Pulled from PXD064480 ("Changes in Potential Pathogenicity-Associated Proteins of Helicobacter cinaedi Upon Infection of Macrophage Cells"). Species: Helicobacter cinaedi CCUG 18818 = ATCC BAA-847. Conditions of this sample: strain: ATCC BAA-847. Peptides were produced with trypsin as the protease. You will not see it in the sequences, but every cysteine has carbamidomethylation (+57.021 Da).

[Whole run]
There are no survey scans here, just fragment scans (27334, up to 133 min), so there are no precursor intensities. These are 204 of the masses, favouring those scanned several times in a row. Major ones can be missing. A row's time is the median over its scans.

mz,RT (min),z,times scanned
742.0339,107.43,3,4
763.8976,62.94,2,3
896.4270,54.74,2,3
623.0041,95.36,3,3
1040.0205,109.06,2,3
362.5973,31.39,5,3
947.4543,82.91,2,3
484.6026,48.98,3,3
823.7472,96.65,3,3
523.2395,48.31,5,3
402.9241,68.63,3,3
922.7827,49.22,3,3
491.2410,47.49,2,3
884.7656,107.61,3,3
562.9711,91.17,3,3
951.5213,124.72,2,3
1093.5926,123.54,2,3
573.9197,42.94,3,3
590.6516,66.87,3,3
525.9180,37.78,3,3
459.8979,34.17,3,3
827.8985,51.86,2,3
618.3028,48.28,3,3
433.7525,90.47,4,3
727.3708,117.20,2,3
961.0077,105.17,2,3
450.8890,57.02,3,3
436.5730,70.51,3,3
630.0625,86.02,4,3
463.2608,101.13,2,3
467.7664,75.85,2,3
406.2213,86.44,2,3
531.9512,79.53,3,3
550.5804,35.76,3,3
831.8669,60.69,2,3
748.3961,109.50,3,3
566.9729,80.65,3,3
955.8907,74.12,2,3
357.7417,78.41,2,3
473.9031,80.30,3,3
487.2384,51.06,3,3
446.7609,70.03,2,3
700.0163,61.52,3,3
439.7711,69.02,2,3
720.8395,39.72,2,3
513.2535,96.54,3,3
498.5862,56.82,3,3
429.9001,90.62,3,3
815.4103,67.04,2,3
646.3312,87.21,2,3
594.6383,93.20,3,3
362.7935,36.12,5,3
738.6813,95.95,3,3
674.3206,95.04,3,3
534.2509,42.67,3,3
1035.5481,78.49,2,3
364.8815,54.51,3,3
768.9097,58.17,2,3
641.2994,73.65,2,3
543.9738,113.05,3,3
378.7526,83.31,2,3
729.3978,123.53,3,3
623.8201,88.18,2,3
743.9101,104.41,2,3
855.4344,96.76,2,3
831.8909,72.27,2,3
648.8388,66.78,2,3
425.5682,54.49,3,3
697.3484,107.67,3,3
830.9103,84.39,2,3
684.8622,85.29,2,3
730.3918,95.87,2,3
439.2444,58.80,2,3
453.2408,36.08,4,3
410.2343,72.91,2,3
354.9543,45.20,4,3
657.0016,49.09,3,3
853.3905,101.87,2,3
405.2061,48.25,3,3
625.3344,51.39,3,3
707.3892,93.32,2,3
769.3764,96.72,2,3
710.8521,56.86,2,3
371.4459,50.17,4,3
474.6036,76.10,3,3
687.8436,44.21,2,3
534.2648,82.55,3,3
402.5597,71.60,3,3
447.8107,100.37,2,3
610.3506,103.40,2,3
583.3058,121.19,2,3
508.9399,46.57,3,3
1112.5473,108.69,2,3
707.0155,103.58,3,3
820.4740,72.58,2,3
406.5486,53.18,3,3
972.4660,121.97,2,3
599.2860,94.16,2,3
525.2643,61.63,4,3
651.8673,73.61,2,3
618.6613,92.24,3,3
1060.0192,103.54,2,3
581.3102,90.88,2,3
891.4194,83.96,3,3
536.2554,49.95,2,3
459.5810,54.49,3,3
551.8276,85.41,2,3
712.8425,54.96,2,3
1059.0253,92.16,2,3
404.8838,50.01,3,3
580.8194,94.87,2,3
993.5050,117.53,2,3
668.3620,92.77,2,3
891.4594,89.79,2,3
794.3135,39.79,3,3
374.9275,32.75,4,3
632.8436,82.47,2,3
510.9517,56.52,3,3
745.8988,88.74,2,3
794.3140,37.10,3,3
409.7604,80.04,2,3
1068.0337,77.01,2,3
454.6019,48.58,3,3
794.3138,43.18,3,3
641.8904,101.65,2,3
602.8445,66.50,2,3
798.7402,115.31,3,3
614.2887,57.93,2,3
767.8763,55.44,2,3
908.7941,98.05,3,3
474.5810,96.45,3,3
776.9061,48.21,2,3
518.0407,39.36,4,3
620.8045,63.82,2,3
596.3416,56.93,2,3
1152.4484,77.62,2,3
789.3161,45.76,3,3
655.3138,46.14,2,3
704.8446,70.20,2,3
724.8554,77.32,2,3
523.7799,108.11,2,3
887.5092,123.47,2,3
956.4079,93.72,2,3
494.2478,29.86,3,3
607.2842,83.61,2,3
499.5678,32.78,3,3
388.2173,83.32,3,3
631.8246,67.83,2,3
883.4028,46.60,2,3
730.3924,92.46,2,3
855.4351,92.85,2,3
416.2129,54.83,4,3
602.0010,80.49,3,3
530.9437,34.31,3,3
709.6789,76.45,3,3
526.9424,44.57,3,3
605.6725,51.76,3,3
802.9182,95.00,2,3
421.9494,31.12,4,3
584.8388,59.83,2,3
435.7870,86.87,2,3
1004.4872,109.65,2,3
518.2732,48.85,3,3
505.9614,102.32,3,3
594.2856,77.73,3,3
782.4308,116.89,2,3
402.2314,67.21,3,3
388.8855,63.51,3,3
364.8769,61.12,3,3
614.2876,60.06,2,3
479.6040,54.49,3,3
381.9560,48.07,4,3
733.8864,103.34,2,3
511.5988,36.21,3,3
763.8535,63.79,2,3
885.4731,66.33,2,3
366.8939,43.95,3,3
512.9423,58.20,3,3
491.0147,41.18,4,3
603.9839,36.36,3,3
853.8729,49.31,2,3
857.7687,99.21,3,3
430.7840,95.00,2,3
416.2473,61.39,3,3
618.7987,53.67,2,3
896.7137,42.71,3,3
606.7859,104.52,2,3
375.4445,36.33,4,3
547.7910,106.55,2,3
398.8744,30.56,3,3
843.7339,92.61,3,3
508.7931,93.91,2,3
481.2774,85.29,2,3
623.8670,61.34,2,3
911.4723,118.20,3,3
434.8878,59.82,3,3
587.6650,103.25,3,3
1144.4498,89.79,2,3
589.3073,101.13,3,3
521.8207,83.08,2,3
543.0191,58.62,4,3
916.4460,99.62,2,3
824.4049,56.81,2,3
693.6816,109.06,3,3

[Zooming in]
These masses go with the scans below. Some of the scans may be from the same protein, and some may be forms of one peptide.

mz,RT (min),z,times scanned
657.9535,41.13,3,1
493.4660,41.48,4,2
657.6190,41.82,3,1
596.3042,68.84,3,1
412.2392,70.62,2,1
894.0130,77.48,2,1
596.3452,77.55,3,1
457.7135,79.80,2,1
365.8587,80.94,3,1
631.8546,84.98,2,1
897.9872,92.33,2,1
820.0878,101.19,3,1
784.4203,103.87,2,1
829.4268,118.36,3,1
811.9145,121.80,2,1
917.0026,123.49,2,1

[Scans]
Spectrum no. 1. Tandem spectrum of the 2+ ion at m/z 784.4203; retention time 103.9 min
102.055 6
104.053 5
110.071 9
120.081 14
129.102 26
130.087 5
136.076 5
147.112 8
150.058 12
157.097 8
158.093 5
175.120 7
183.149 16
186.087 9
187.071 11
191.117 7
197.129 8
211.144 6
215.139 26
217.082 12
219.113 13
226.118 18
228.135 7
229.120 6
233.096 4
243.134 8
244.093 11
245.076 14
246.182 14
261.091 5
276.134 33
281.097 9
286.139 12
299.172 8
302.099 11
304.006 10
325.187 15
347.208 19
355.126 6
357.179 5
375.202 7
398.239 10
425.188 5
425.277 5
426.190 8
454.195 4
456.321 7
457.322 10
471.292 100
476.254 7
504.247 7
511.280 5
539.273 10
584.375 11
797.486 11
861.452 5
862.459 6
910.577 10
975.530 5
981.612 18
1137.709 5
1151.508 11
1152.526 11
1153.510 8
Fragment annotation:
y1 147.112
y2 246.182
y4 471.292
y5 584.375
y7 797.486
y8 910.577
y9 981.612
y11 1137.709
b2 245.076
b3 302.099
y1-H2O 129.102
y1-NH3 130.087
a2 217.082
internal GVA 228.135
internal GEG 244.093
internal EGV 286.139
internal ALN 299.172
internal PQV 325.187
internal EGVA 357.179
internal VALN 398.239
imm(E) 102.055
Peptide: DEGEGVALNVIPQVK
Confidence: 99%

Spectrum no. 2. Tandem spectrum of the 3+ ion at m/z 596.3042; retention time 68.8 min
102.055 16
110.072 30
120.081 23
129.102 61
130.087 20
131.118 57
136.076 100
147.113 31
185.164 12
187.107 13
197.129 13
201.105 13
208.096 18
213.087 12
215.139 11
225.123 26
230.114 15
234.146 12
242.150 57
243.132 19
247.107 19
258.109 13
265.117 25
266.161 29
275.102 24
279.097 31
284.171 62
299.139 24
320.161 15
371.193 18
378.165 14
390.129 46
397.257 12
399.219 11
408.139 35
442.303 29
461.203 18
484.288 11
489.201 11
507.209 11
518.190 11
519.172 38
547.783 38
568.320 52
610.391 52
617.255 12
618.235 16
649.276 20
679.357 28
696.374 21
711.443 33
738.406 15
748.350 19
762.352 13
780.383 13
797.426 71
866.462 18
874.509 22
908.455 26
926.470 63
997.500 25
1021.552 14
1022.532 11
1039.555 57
Fragment annotation:
y1 147.113
y2 284.171
y3 397.257
y5 568.320
y6 696.374
y7 797.426
y7++ 399.219
y8 926.470
y9 1039.555
b2 242.150
b3 371.193
b5 649.276
b6 748.350
y1-H2O 129.102
y1-NH3 130.087
y2-H2O 266.161
y6-NH3 679.357
y8-H2O 908.455
y9-H2O 1021.552
y9-NH3 1022.532
b2-NH3 225.123
internal LE-CO 215.139
internal TQ 230.114
internal LE 243.132
internal QE 258.109
internal YD 279.097
internal YDV 378.165
internal EYD-H2O 390.129
internal EYD 408.139
internal EYDV 507.209
imm(E) 102.055
imm(H) 110.072
imm(Y) 136.076
Peptide: LQEYDVLETQGNIHK
Confidence: 99%

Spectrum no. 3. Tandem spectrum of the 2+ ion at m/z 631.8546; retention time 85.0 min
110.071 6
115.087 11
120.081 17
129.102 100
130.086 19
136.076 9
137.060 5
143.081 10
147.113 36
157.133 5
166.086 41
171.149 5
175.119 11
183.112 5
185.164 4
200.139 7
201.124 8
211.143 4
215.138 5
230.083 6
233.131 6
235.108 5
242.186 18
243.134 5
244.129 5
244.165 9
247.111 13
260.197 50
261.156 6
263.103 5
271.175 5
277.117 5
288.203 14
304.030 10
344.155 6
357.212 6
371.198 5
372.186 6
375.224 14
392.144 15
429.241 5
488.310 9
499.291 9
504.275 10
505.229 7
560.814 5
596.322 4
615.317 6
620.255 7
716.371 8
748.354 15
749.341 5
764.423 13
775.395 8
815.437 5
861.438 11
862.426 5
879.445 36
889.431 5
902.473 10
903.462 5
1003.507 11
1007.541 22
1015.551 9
Fragment annotation:
y1 147.113
y2 260.197
y3 375.224
y4 488.310
y6 764.423
y7 879.445
y8 1007.541
y8++ 504.275
y9++ 560.814
b2 143.081
b5 499.291
b7 775.395
b9 1003.507
y1-H2O 129.102
y1-NH3 130.086
y2-H2O 242.186
y3-H2O 357.212
y7-H2O 861.438
y7-NH3 862.426
a2 115.087
internal EI-CO 215.138
internal DF-CO 235.108
internal EI 243.134
internal KD 244.129
internal DF 263.103
internal FE 277.117
internal DFE 392.144
internal DFEI 505.229
imm(F) 120.081
Peptide: AALKDFEIDLK
Confidence: 99%
Probably mixed in: VM[Oxidation]LSVTWNAPK/2 at m/z 631.34, with y2 244.165, b2 247.111, y6 716.371, y7 815.437, y8 902.473, y9 1015.551

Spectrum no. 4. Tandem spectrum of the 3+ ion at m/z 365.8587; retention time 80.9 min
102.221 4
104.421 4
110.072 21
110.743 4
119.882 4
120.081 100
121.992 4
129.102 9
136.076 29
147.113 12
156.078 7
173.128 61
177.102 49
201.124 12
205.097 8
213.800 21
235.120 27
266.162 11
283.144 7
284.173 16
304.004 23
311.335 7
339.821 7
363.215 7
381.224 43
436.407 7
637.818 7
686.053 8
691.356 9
Fragment annotation:
y1 147.113
y2 284.173
y3 381.224
y5 691.356
b2 205.097
y1-H2O 129.102
y2-H2O 266.162
y3-H2O 363.215
a2 177.102
internal SL-CO 173.128
internal SL 201.124
internal PH 235.120
imm(H) 110.072
imm(F) 120.081
imm(Y) 136.076
Peptide: GFSLYFPHK
Confidence: 99%

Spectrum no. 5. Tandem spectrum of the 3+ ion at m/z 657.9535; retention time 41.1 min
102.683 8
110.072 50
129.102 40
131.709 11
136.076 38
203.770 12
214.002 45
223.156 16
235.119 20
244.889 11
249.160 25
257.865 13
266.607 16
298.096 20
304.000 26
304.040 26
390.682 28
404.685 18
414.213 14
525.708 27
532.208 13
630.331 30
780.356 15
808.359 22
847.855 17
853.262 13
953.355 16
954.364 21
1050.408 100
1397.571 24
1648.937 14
Fragment annotation:
y7 953.355
y8 1050.408
y8++ 525.708
y13++ 847.855
b3 414.213
b6 808.359
b6++ 404.685
a2 249.160
a6 780.356
internal PH 235.119
internal HC 298.096
internal HCPH 532.208
imm(H) 110.072
imm(Y) 136.076
y7 isotope 954.364
Peptide: IYHCPHLPSQNCECR isolated at M+1
Confidence: 90%

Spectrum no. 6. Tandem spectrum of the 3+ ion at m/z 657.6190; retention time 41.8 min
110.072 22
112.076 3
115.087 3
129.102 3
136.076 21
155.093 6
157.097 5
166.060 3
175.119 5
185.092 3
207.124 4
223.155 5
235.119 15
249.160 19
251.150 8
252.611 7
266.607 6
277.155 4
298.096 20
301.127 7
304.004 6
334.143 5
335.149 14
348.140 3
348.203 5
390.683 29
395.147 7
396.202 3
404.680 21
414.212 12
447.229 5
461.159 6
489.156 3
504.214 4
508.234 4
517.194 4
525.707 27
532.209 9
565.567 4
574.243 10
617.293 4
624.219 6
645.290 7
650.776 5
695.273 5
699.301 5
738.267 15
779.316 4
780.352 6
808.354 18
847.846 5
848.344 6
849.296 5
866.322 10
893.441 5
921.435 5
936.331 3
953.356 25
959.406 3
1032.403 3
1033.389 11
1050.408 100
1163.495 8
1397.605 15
Fragment annotation:
y1 175.119
y2 335.149
y4 624.219
y5 738.267
y6 866.322
y7 953.356
y8 1050.408
y8++ 525.707
y9 1163.495
y10++ 650.776
y11 1397.605
y11++ 699.301
y12++ 779.316
y13++ 847.846
y13+++ 565.567
b2 277.155
b3 414.212
b4 574.243
b6 808.354
b6++ 404.680
b7 921.435
b10++ 617.293
y6-NH3 849.296
y7-NH3 936.331
y8-H2O 1032.403
y8-NH3 1033.389
y8-NH3++ 517.194
b3-H2O 396.202
a2 249.160
a7 893.441
internal PS-CO 157.097
internal PS 185.092
internal PH-CO 207.124
internal HL-CO 223.155
internal PH 235.119
internal HL 251.150
internal HC 298.096
internal YH 301.127
internal PHL 348.203
internal HCP 395.147
internal YHC 461.159
internal CPHL 508.234
internal HCPH 532.209
imm(H) 110.072
imm(Y) 136.076
y13++ isotope 848.344
Peptide: IYHCPHLPSQNCECR
Confidence: 99%

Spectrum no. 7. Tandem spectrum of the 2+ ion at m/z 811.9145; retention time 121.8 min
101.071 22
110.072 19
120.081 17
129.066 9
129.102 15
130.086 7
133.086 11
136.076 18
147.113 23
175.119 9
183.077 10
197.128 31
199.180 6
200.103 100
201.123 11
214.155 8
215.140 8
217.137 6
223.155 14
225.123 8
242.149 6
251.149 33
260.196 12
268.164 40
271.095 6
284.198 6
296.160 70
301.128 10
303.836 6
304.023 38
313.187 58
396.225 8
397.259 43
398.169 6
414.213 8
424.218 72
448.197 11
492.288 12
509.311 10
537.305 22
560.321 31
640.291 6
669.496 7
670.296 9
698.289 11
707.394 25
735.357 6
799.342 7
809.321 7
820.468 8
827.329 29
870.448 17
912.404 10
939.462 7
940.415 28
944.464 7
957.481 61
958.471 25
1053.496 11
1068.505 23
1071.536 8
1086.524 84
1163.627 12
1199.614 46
Fragment annotation:
y1 147.113
y2 260.196
y3 397.259
y4 560.321
y5 707.394
y6 870.448
y7 957.481
y8 1086.524
y9 1199.614
b2 225.123
b3 296.160
b4 424.218
b5 537.305
y1-H2O 129.102
y1-NH3 130.086
y7-H2O 939.462
y8-H2O 1068.505
b7-H2O 735.357
a2 197.128
a3 268.164
a4 396.225
a5 509.311
internal AQ 200.103
internal QI-CO 214.155
internal HL-CO 223.155
internal QI 242.149
internal HL 251.149
internal YH 301.128
internal IAQ 313.187
internal SYF 398.169
internal YHL 414.213
internal FYH 448.197
imm(Q) 101.071
imm(H) 110.072
imm(F) 120.081
imm(Y) 136.076
Peptide: [Gln->pyro-Glu]-QIAQIESYFYHLK
Confidence: 99%

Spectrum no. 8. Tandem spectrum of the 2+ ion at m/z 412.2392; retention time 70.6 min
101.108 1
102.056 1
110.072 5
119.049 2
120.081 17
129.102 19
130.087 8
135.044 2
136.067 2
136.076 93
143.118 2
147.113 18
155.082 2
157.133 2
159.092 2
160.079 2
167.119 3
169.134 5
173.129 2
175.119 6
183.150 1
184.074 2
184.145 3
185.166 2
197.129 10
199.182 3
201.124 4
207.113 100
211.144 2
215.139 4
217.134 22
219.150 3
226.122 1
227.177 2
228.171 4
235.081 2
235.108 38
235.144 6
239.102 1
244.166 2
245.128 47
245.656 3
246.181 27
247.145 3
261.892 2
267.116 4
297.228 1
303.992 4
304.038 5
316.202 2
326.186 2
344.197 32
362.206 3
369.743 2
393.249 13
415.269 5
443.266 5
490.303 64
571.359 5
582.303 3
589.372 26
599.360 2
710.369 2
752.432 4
Fragment annotation:
y1 147.113
y2 246.181
y3 393.249
y4 490.303
y4++ 245.656
y5 589.372
y6 752.432
b2 235.108
y1-H2O 129.102
y1-NH3 130.087
y2-H2O 228.171
a2 207.113
internal VP-CO 169.134
internal VP 197.129
internal PF-CO 217.134
internal FV-CO 219.150
internal PF 245.128
internal FV 247.145
internal VPF 344.197
internal VPFV 443.266
imm(K) 101.108
imm(F) 120.081
imm(Y) 136.076
Peptide: AYVPFVK
Confidence: 99%

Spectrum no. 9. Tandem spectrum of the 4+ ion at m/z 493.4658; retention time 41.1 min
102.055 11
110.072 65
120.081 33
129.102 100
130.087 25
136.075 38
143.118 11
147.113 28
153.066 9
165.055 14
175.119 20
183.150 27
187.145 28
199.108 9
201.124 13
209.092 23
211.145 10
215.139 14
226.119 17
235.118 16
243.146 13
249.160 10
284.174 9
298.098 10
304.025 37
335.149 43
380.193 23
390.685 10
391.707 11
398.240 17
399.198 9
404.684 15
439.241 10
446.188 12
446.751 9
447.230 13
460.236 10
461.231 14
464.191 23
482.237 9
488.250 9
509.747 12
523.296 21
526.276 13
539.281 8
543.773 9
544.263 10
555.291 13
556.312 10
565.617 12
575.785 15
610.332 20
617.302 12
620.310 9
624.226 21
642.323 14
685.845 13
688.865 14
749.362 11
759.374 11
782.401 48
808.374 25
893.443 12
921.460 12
Same neutral mass as scan 6, at another charge. Shared peaks include that scan's b6++, b10++, y1, y2 and y4.
Fragment annotation:
y1 175.119
y2 335.149
y3 464.191
y4 624.226
b6++ 404.684
b7++ 461.231
b8++ 509.747
b10++ 617.302
y3-H2O 446.188
b9-H2O++ 544.263
a2 249.160
imm(E) 102.055
imm(H) 110.072
imm(Y) 136.075
Peptide: IYHCPHLPSQNCECR
Confidence: 99%

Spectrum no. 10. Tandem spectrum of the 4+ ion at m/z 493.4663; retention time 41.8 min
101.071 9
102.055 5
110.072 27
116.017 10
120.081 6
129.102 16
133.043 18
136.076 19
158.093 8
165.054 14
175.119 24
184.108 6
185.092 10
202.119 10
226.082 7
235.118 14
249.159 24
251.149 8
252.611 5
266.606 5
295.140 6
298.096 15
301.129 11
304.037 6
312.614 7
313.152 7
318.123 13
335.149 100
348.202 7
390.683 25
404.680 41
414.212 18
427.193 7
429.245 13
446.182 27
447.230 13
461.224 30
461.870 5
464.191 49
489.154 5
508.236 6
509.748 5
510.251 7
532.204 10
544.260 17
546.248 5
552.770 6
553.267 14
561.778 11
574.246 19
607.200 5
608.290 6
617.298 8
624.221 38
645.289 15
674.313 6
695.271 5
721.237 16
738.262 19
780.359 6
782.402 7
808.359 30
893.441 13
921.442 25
Same neutral mass as scan 6, at another charge and at about the same time. Recurring here: scan 6's b6, b6++, b7, b10++, y1, y2, y4 and y5.
Fragment annotation:
y1 175.119
y2 335.149
y3 464.191
y4 624.221
y4++ 312.614
y5 738.262
b3 414.212
b4 574.246
b6 808.359
b6++ 404.680
b7 921.442
b7++ 461.224
b8++ 509.748
b9++ 553.267
b10++ 617.298
b11++ 674.313
b13+++ 546.248
y1-NH3 158.093
y2-NH3 318.123
y3-H2O 446.182
y4-NH3 607.200
y5-NH3 721.237
b9-H2O++ 544.260
b10-H2O++ 608.290
a2 249.159
a6 780.359
a7 893.441
internal PS 185.092
internal PH 235.118
internal HL 251.149
internal PSQ-H2O 295.140
internal HC 298.096
internal YH 301.129
internal PSQ 313.152
internal PHL 348.202
internal PSQN 427.193
internal CPHL 508.236
internal HCPH 532.204
imm(Q) 101.071
imm(E) 102.055
imm(H) 110.072
imm(C(cam)) 133.043
imm(Y) 136.076
b8++ isotope 510.251
Peptide: IYHCPHLPSQNCECR
Confidence: 99%

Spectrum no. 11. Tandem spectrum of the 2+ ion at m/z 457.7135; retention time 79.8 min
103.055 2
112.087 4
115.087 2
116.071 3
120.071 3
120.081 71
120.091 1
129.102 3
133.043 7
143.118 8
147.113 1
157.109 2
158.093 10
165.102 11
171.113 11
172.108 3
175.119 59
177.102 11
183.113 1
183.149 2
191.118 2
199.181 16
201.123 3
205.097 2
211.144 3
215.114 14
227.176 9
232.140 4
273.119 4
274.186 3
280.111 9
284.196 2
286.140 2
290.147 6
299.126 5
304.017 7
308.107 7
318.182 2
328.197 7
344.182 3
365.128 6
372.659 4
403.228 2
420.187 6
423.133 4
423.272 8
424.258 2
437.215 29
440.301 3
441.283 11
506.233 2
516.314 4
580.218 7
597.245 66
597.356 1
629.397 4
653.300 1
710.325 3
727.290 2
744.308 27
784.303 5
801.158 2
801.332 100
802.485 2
Fragment annotation:
y1 175.119
y2 290.147
y3 437.215
y4 597.245
y4++ 299.126
y5 744.308
y5++ 372.659
y6 801.332
b2 171.113
b3 318.182
y1-H2O 157.109
y1-NH3 158.093
y2-NH3 273.119
y3-NH3 420.187
y4-NH3 580.218
y5-NH3 727.290
y6-NH3 784.303
a2 143.118
internal GF-CO 177.102
internal GF 205.097
internal FC-CO 280.111
internal FC 308.107
internal GFC 365.128
internal CFD 423.133
imm(R-NH3) 112.087
imm(F) 120.081
imm(C(cam)) 133.043
Peptide: LGFCFDR
Confidence: 99%
Probably mixed in: LGDLLEVR/2 at m/z 457.77, with y2 274.186, b3 286.140, y3 403.228, y4 516.314, y5 629.397

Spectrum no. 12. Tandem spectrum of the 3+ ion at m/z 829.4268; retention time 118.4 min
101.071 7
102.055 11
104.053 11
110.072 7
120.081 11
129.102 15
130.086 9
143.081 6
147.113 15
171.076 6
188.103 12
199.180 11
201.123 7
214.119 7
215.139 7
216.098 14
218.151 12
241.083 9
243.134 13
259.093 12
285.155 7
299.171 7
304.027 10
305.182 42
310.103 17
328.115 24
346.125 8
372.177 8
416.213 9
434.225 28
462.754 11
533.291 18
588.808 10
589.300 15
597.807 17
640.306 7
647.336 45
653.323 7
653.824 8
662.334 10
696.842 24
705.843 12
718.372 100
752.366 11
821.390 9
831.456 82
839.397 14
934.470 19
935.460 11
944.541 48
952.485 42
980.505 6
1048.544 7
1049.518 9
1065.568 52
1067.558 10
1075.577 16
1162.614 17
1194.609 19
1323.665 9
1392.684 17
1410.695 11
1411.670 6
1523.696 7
Fragment annotation:
y1 147.113
y2 218.151
y3 305.182
y4 434.225
y5 533.291
y6 647.336
y7 718.372
y8 831.456
y9 944.541
y10 1075.577
y11 1162.614
b2 216.098
b7 752.366
b8 839.397
b9 952.485
b10 1065.568
b11 1194.609
b11++ 597.807
b12 1323.665
b12++ 662.334
b13 1410.695
b13++ 705.843
y1-H2O 129.102
y1-NH3 130.086
y2-NH3 201.123
y4-H2O 416.213
b8-H2O 821.390
b9-H2O 934.470
b9-NH3 935.460
b10-NH3 1048.544
b11-H2O++ 588.808
b11-NH3++ 589.300
b12-H2O++ 653.323
b12-NH3++ 653.824
b13-H2O 1392.684
b13-H2O++ 696.842
a2 188.103
internal NV 214.119
internal IE-CO 215.139
internal EE-H2O 241.083
internal IE 243.134
internal EE 259.093
internal ANV 285.155
internal LAN 299.171
internal EES-H2O 328.115
internal EES 346.125
internal IEE 372.177
imm(Q) 101.071
imm(E) 102.055
imm(M) 104.053
imm(H) 110.072
Peptide: NTQSLAHSIIEESMLLANVESAK isolated at M+1
Confidence: 99%

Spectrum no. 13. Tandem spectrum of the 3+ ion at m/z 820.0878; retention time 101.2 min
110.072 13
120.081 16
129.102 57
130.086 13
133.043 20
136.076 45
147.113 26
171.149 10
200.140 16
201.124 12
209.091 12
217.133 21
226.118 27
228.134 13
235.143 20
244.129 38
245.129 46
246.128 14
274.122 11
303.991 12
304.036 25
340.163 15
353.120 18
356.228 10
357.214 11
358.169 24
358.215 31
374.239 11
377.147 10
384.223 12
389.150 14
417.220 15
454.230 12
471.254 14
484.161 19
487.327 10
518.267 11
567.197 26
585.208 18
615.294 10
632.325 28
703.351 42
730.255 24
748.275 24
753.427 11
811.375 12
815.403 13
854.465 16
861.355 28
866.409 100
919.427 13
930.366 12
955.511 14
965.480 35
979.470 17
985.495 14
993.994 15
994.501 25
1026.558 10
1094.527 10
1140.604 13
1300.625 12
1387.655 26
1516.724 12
Fragment annotation:
y1 147.113
y3 374.239
y4 487.327
y6 753.427
y7 854.465
y8 955.511
y9 1026.558
y10 1140.604
y11 1300.625
y12 1387.655
y13 1516.724
y14++ 815.403
y17++ 993.994
b2 244.129
b3 358.169
b4 471.254
y1-H2O 129.102
y1-NH3 130.086
y3-H2O 356.228
y3-NH3 357.214
y17-NH3++ 985.495
b2-H2O 226.118
b3-H2O 340.163
b4-NH3 454.230
internal LPF 358.215
imm(H) 110.072
imm(F) 120.081
imm(C(cam)) 133.043
y17++ isotope 994.501
Peptide: DKNLPFLLESCNATTHELNLK isolated at M+1
Confidence: 99%

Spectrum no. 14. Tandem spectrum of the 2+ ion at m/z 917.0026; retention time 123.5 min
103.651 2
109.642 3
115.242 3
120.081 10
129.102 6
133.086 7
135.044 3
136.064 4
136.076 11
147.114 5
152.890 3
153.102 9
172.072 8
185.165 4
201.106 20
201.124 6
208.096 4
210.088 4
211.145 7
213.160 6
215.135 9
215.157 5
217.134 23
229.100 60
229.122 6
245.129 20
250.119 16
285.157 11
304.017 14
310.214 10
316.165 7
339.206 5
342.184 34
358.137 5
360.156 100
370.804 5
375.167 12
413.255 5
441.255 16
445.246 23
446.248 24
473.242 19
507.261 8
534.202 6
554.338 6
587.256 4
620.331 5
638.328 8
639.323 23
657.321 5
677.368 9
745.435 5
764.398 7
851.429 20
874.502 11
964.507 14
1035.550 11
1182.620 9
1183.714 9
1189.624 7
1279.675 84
Fragment annotation:
y1 147.114
y4 507.261
y6 677.368
y7 764.398
y8 851.429
y9 964.507
y10 1035.550
y11 1182.620
y12 1279.675
b2 213.160
b3 310.214
b4 441.255
b5 554.338
y1-H2O 129.102
a2 185.165
internal PFA 316.165
internal LPM 342.184
imm(F) 120.081
Peptide: VLPMLPFALSSGICSLK
Confidence: 99%

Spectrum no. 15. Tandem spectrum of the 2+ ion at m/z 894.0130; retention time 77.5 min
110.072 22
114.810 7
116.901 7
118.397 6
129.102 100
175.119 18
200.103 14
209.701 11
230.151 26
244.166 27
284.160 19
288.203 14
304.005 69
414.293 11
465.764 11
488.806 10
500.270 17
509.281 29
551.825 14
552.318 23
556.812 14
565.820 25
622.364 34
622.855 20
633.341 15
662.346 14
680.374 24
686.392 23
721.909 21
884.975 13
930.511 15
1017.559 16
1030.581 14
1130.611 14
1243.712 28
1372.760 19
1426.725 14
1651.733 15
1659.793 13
Fragment annotation:
y2 244.166
y12 1372.760
b5 552.318
b6 680.374
b8 930.511
b8++ 465.764
b9 1017.559
b9++ 509.281
b10 1130.611
b10++ 565.820
b11 1243.712
b11++ 622.364
b12++ 686.392
b13++ 721.909
b3-H2O 284.160
b9-H2O++ 500.270
b10-H2O++ 556.812
internal QA 200.103
internal TK 230.151
imm(H) 110.072
Peptide: ISTLHQLHSIIQATKP
Confidence: 99%

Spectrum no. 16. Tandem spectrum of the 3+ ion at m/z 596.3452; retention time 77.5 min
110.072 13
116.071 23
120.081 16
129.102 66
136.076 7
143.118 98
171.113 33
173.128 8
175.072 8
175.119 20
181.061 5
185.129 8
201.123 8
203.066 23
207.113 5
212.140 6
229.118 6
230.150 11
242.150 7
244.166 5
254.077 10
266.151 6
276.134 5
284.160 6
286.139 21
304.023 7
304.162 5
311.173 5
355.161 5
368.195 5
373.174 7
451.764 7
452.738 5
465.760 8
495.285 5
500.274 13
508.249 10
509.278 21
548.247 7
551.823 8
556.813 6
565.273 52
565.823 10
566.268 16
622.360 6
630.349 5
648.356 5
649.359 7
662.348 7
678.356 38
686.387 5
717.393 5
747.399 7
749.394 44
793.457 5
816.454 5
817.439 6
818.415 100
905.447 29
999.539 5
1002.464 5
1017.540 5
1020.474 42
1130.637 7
Same neutral mass as scan 15, at another charge and at about the same time. The peaks in common include scan 15's b8++, b9, b9++, b10++, b11++, b12++ and y2.
Fragment annotation:
y1 116.071
y2 244.166
b2 201.123
b7 793.457
b8++ 465.760
b9 1017.540
b9++ 509.278
b10 1130.637
b10++ 565.823
b11++ 622.360
b12++ 686.387
b3-H2O 284.160
b9-H2O 999.539
b9-H2O++ 500.274
b10-H2O++ 556.813
a2 173.128
imm(H) 110.072
Peptide: ISTLHQLHSIIQATKP
Confidence: 99%

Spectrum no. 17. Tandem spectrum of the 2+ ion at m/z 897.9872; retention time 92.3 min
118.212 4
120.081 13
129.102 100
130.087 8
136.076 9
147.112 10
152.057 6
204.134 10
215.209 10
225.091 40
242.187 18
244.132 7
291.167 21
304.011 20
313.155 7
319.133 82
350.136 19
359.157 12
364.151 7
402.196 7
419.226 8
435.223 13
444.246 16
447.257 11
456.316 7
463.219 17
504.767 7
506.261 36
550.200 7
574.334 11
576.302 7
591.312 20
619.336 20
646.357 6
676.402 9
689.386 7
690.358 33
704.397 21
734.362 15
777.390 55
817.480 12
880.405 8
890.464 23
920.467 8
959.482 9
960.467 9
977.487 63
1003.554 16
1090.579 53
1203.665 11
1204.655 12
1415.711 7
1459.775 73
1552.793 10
Fragment annotation:
y1 147.112
y2 204.134
y3 291.167
y4 419.226
y5 506.261
y6 619.336
y7 734.362
y9 920.467
y10 977.487
y11 1090.579
y12 1203.665
y15 1552.793
b2 242.187
b4 444.246
b5 591.312
b6 704.397
b7 817.480
y1-H2O 129.102
y1-NH3 130.087
y4-NH3 402.196
y10-H2O 959.482
y10-NH3 960.467
a6 676.402
internal SDF 350.136
internal GSVD 359.157
internal SDFI 463.219
imm(F) 120.081
Peptide: LKSDFIIGSVDISQSGK isolated at M+1
Confidence: 99%

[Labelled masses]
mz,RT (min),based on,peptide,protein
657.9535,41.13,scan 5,IYHCPHLPSQNCECR isolated at M+1,"D,D-heptose 1,7-bisphosphate phosphatase (A0AAI8MLE0)"
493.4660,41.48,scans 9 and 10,IYHCPHLPSQNCECR,"D,D-heptose 1,7-bisphosphate phosphatase (A0AAI8MLE0)"
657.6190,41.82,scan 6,IYHCPHLPSQNCECR,"D,D-heptose 1,7-bisphosphate phosphatase (A0AAI8MLE0)"
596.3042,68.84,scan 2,LQEYDVLETQGNIHK,RNB-like protein (A0AAI8QG74)
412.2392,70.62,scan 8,AYVPFVK,RNB-like protein (A0AAI8QG74)
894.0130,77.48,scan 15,ISTLHQLHSIIQATKP,"D,D-heptose 1,7-bisphosphate phosphatase (A0AAI8MLE0)"
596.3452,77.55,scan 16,ISTLHQLHSIIQATKP,"D,D-heptose 1,7-bisphosphate phosphatase (A0AAI8MLE0)"
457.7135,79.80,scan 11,LGFCFDR,"D,D-heptose 1,7-bisphosphate phosphatase (A0AAI8MLE0)"
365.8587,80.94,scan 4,GFSLYFPHK,RNB-like protein (A0AAI8QG74)
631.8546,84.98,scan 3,AALKDFEIDLK,"D,D-heptose 1,7-bisphosphate phosphatase (A0AAI8MLE0)"
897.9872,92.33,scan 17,LKSDFIIGSVDISQSGK isolated at M+1,RNB-like protein (A0AAI8QG74)
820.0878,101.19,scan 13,DKNLPFLLESCNATTHELNLK isolated at M+1,RNB-like protein (A0AAI8QG74)
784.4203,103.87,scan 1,DEGEGVALNVIPQVK,RNB-like protein (A0AAI8QG74)
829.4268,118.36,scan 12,NTQSLAHSIIEESMLLANVESAK isolated at M+1,RNB-like protein (A0AAI8QG74)
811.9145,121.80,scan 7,[Gln->pyro-Glu]-QIAQIESYFYHLK,RNB-like protein (A0AAI8QG74)
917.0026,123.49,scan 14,VLPMLPFALSSGICSLK,RNB-like protein (A0AAI8QG74)

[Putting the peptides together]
- Scans 1, 2, 4, 7, 8, 12, 13, 14 and 17: 9 peptides of RNB-like protein (HCBAA847_0415, A0AAI8QG74). These scans cover residues 26-57, 280-305, 370-376, 410-432, 553-573, 576-588 and 610-624 of its 692 residues.
- Scans 3, 5, 6, 9, 10, 11, 15 and 16: 4 peptides of D,D-heptose 1,7-bisphosphate phosphatase (HCBAA847_0517, A0AAI8MLE0). These scans cover residues 80-101, 110-120 and 166-181 of its 181 residues.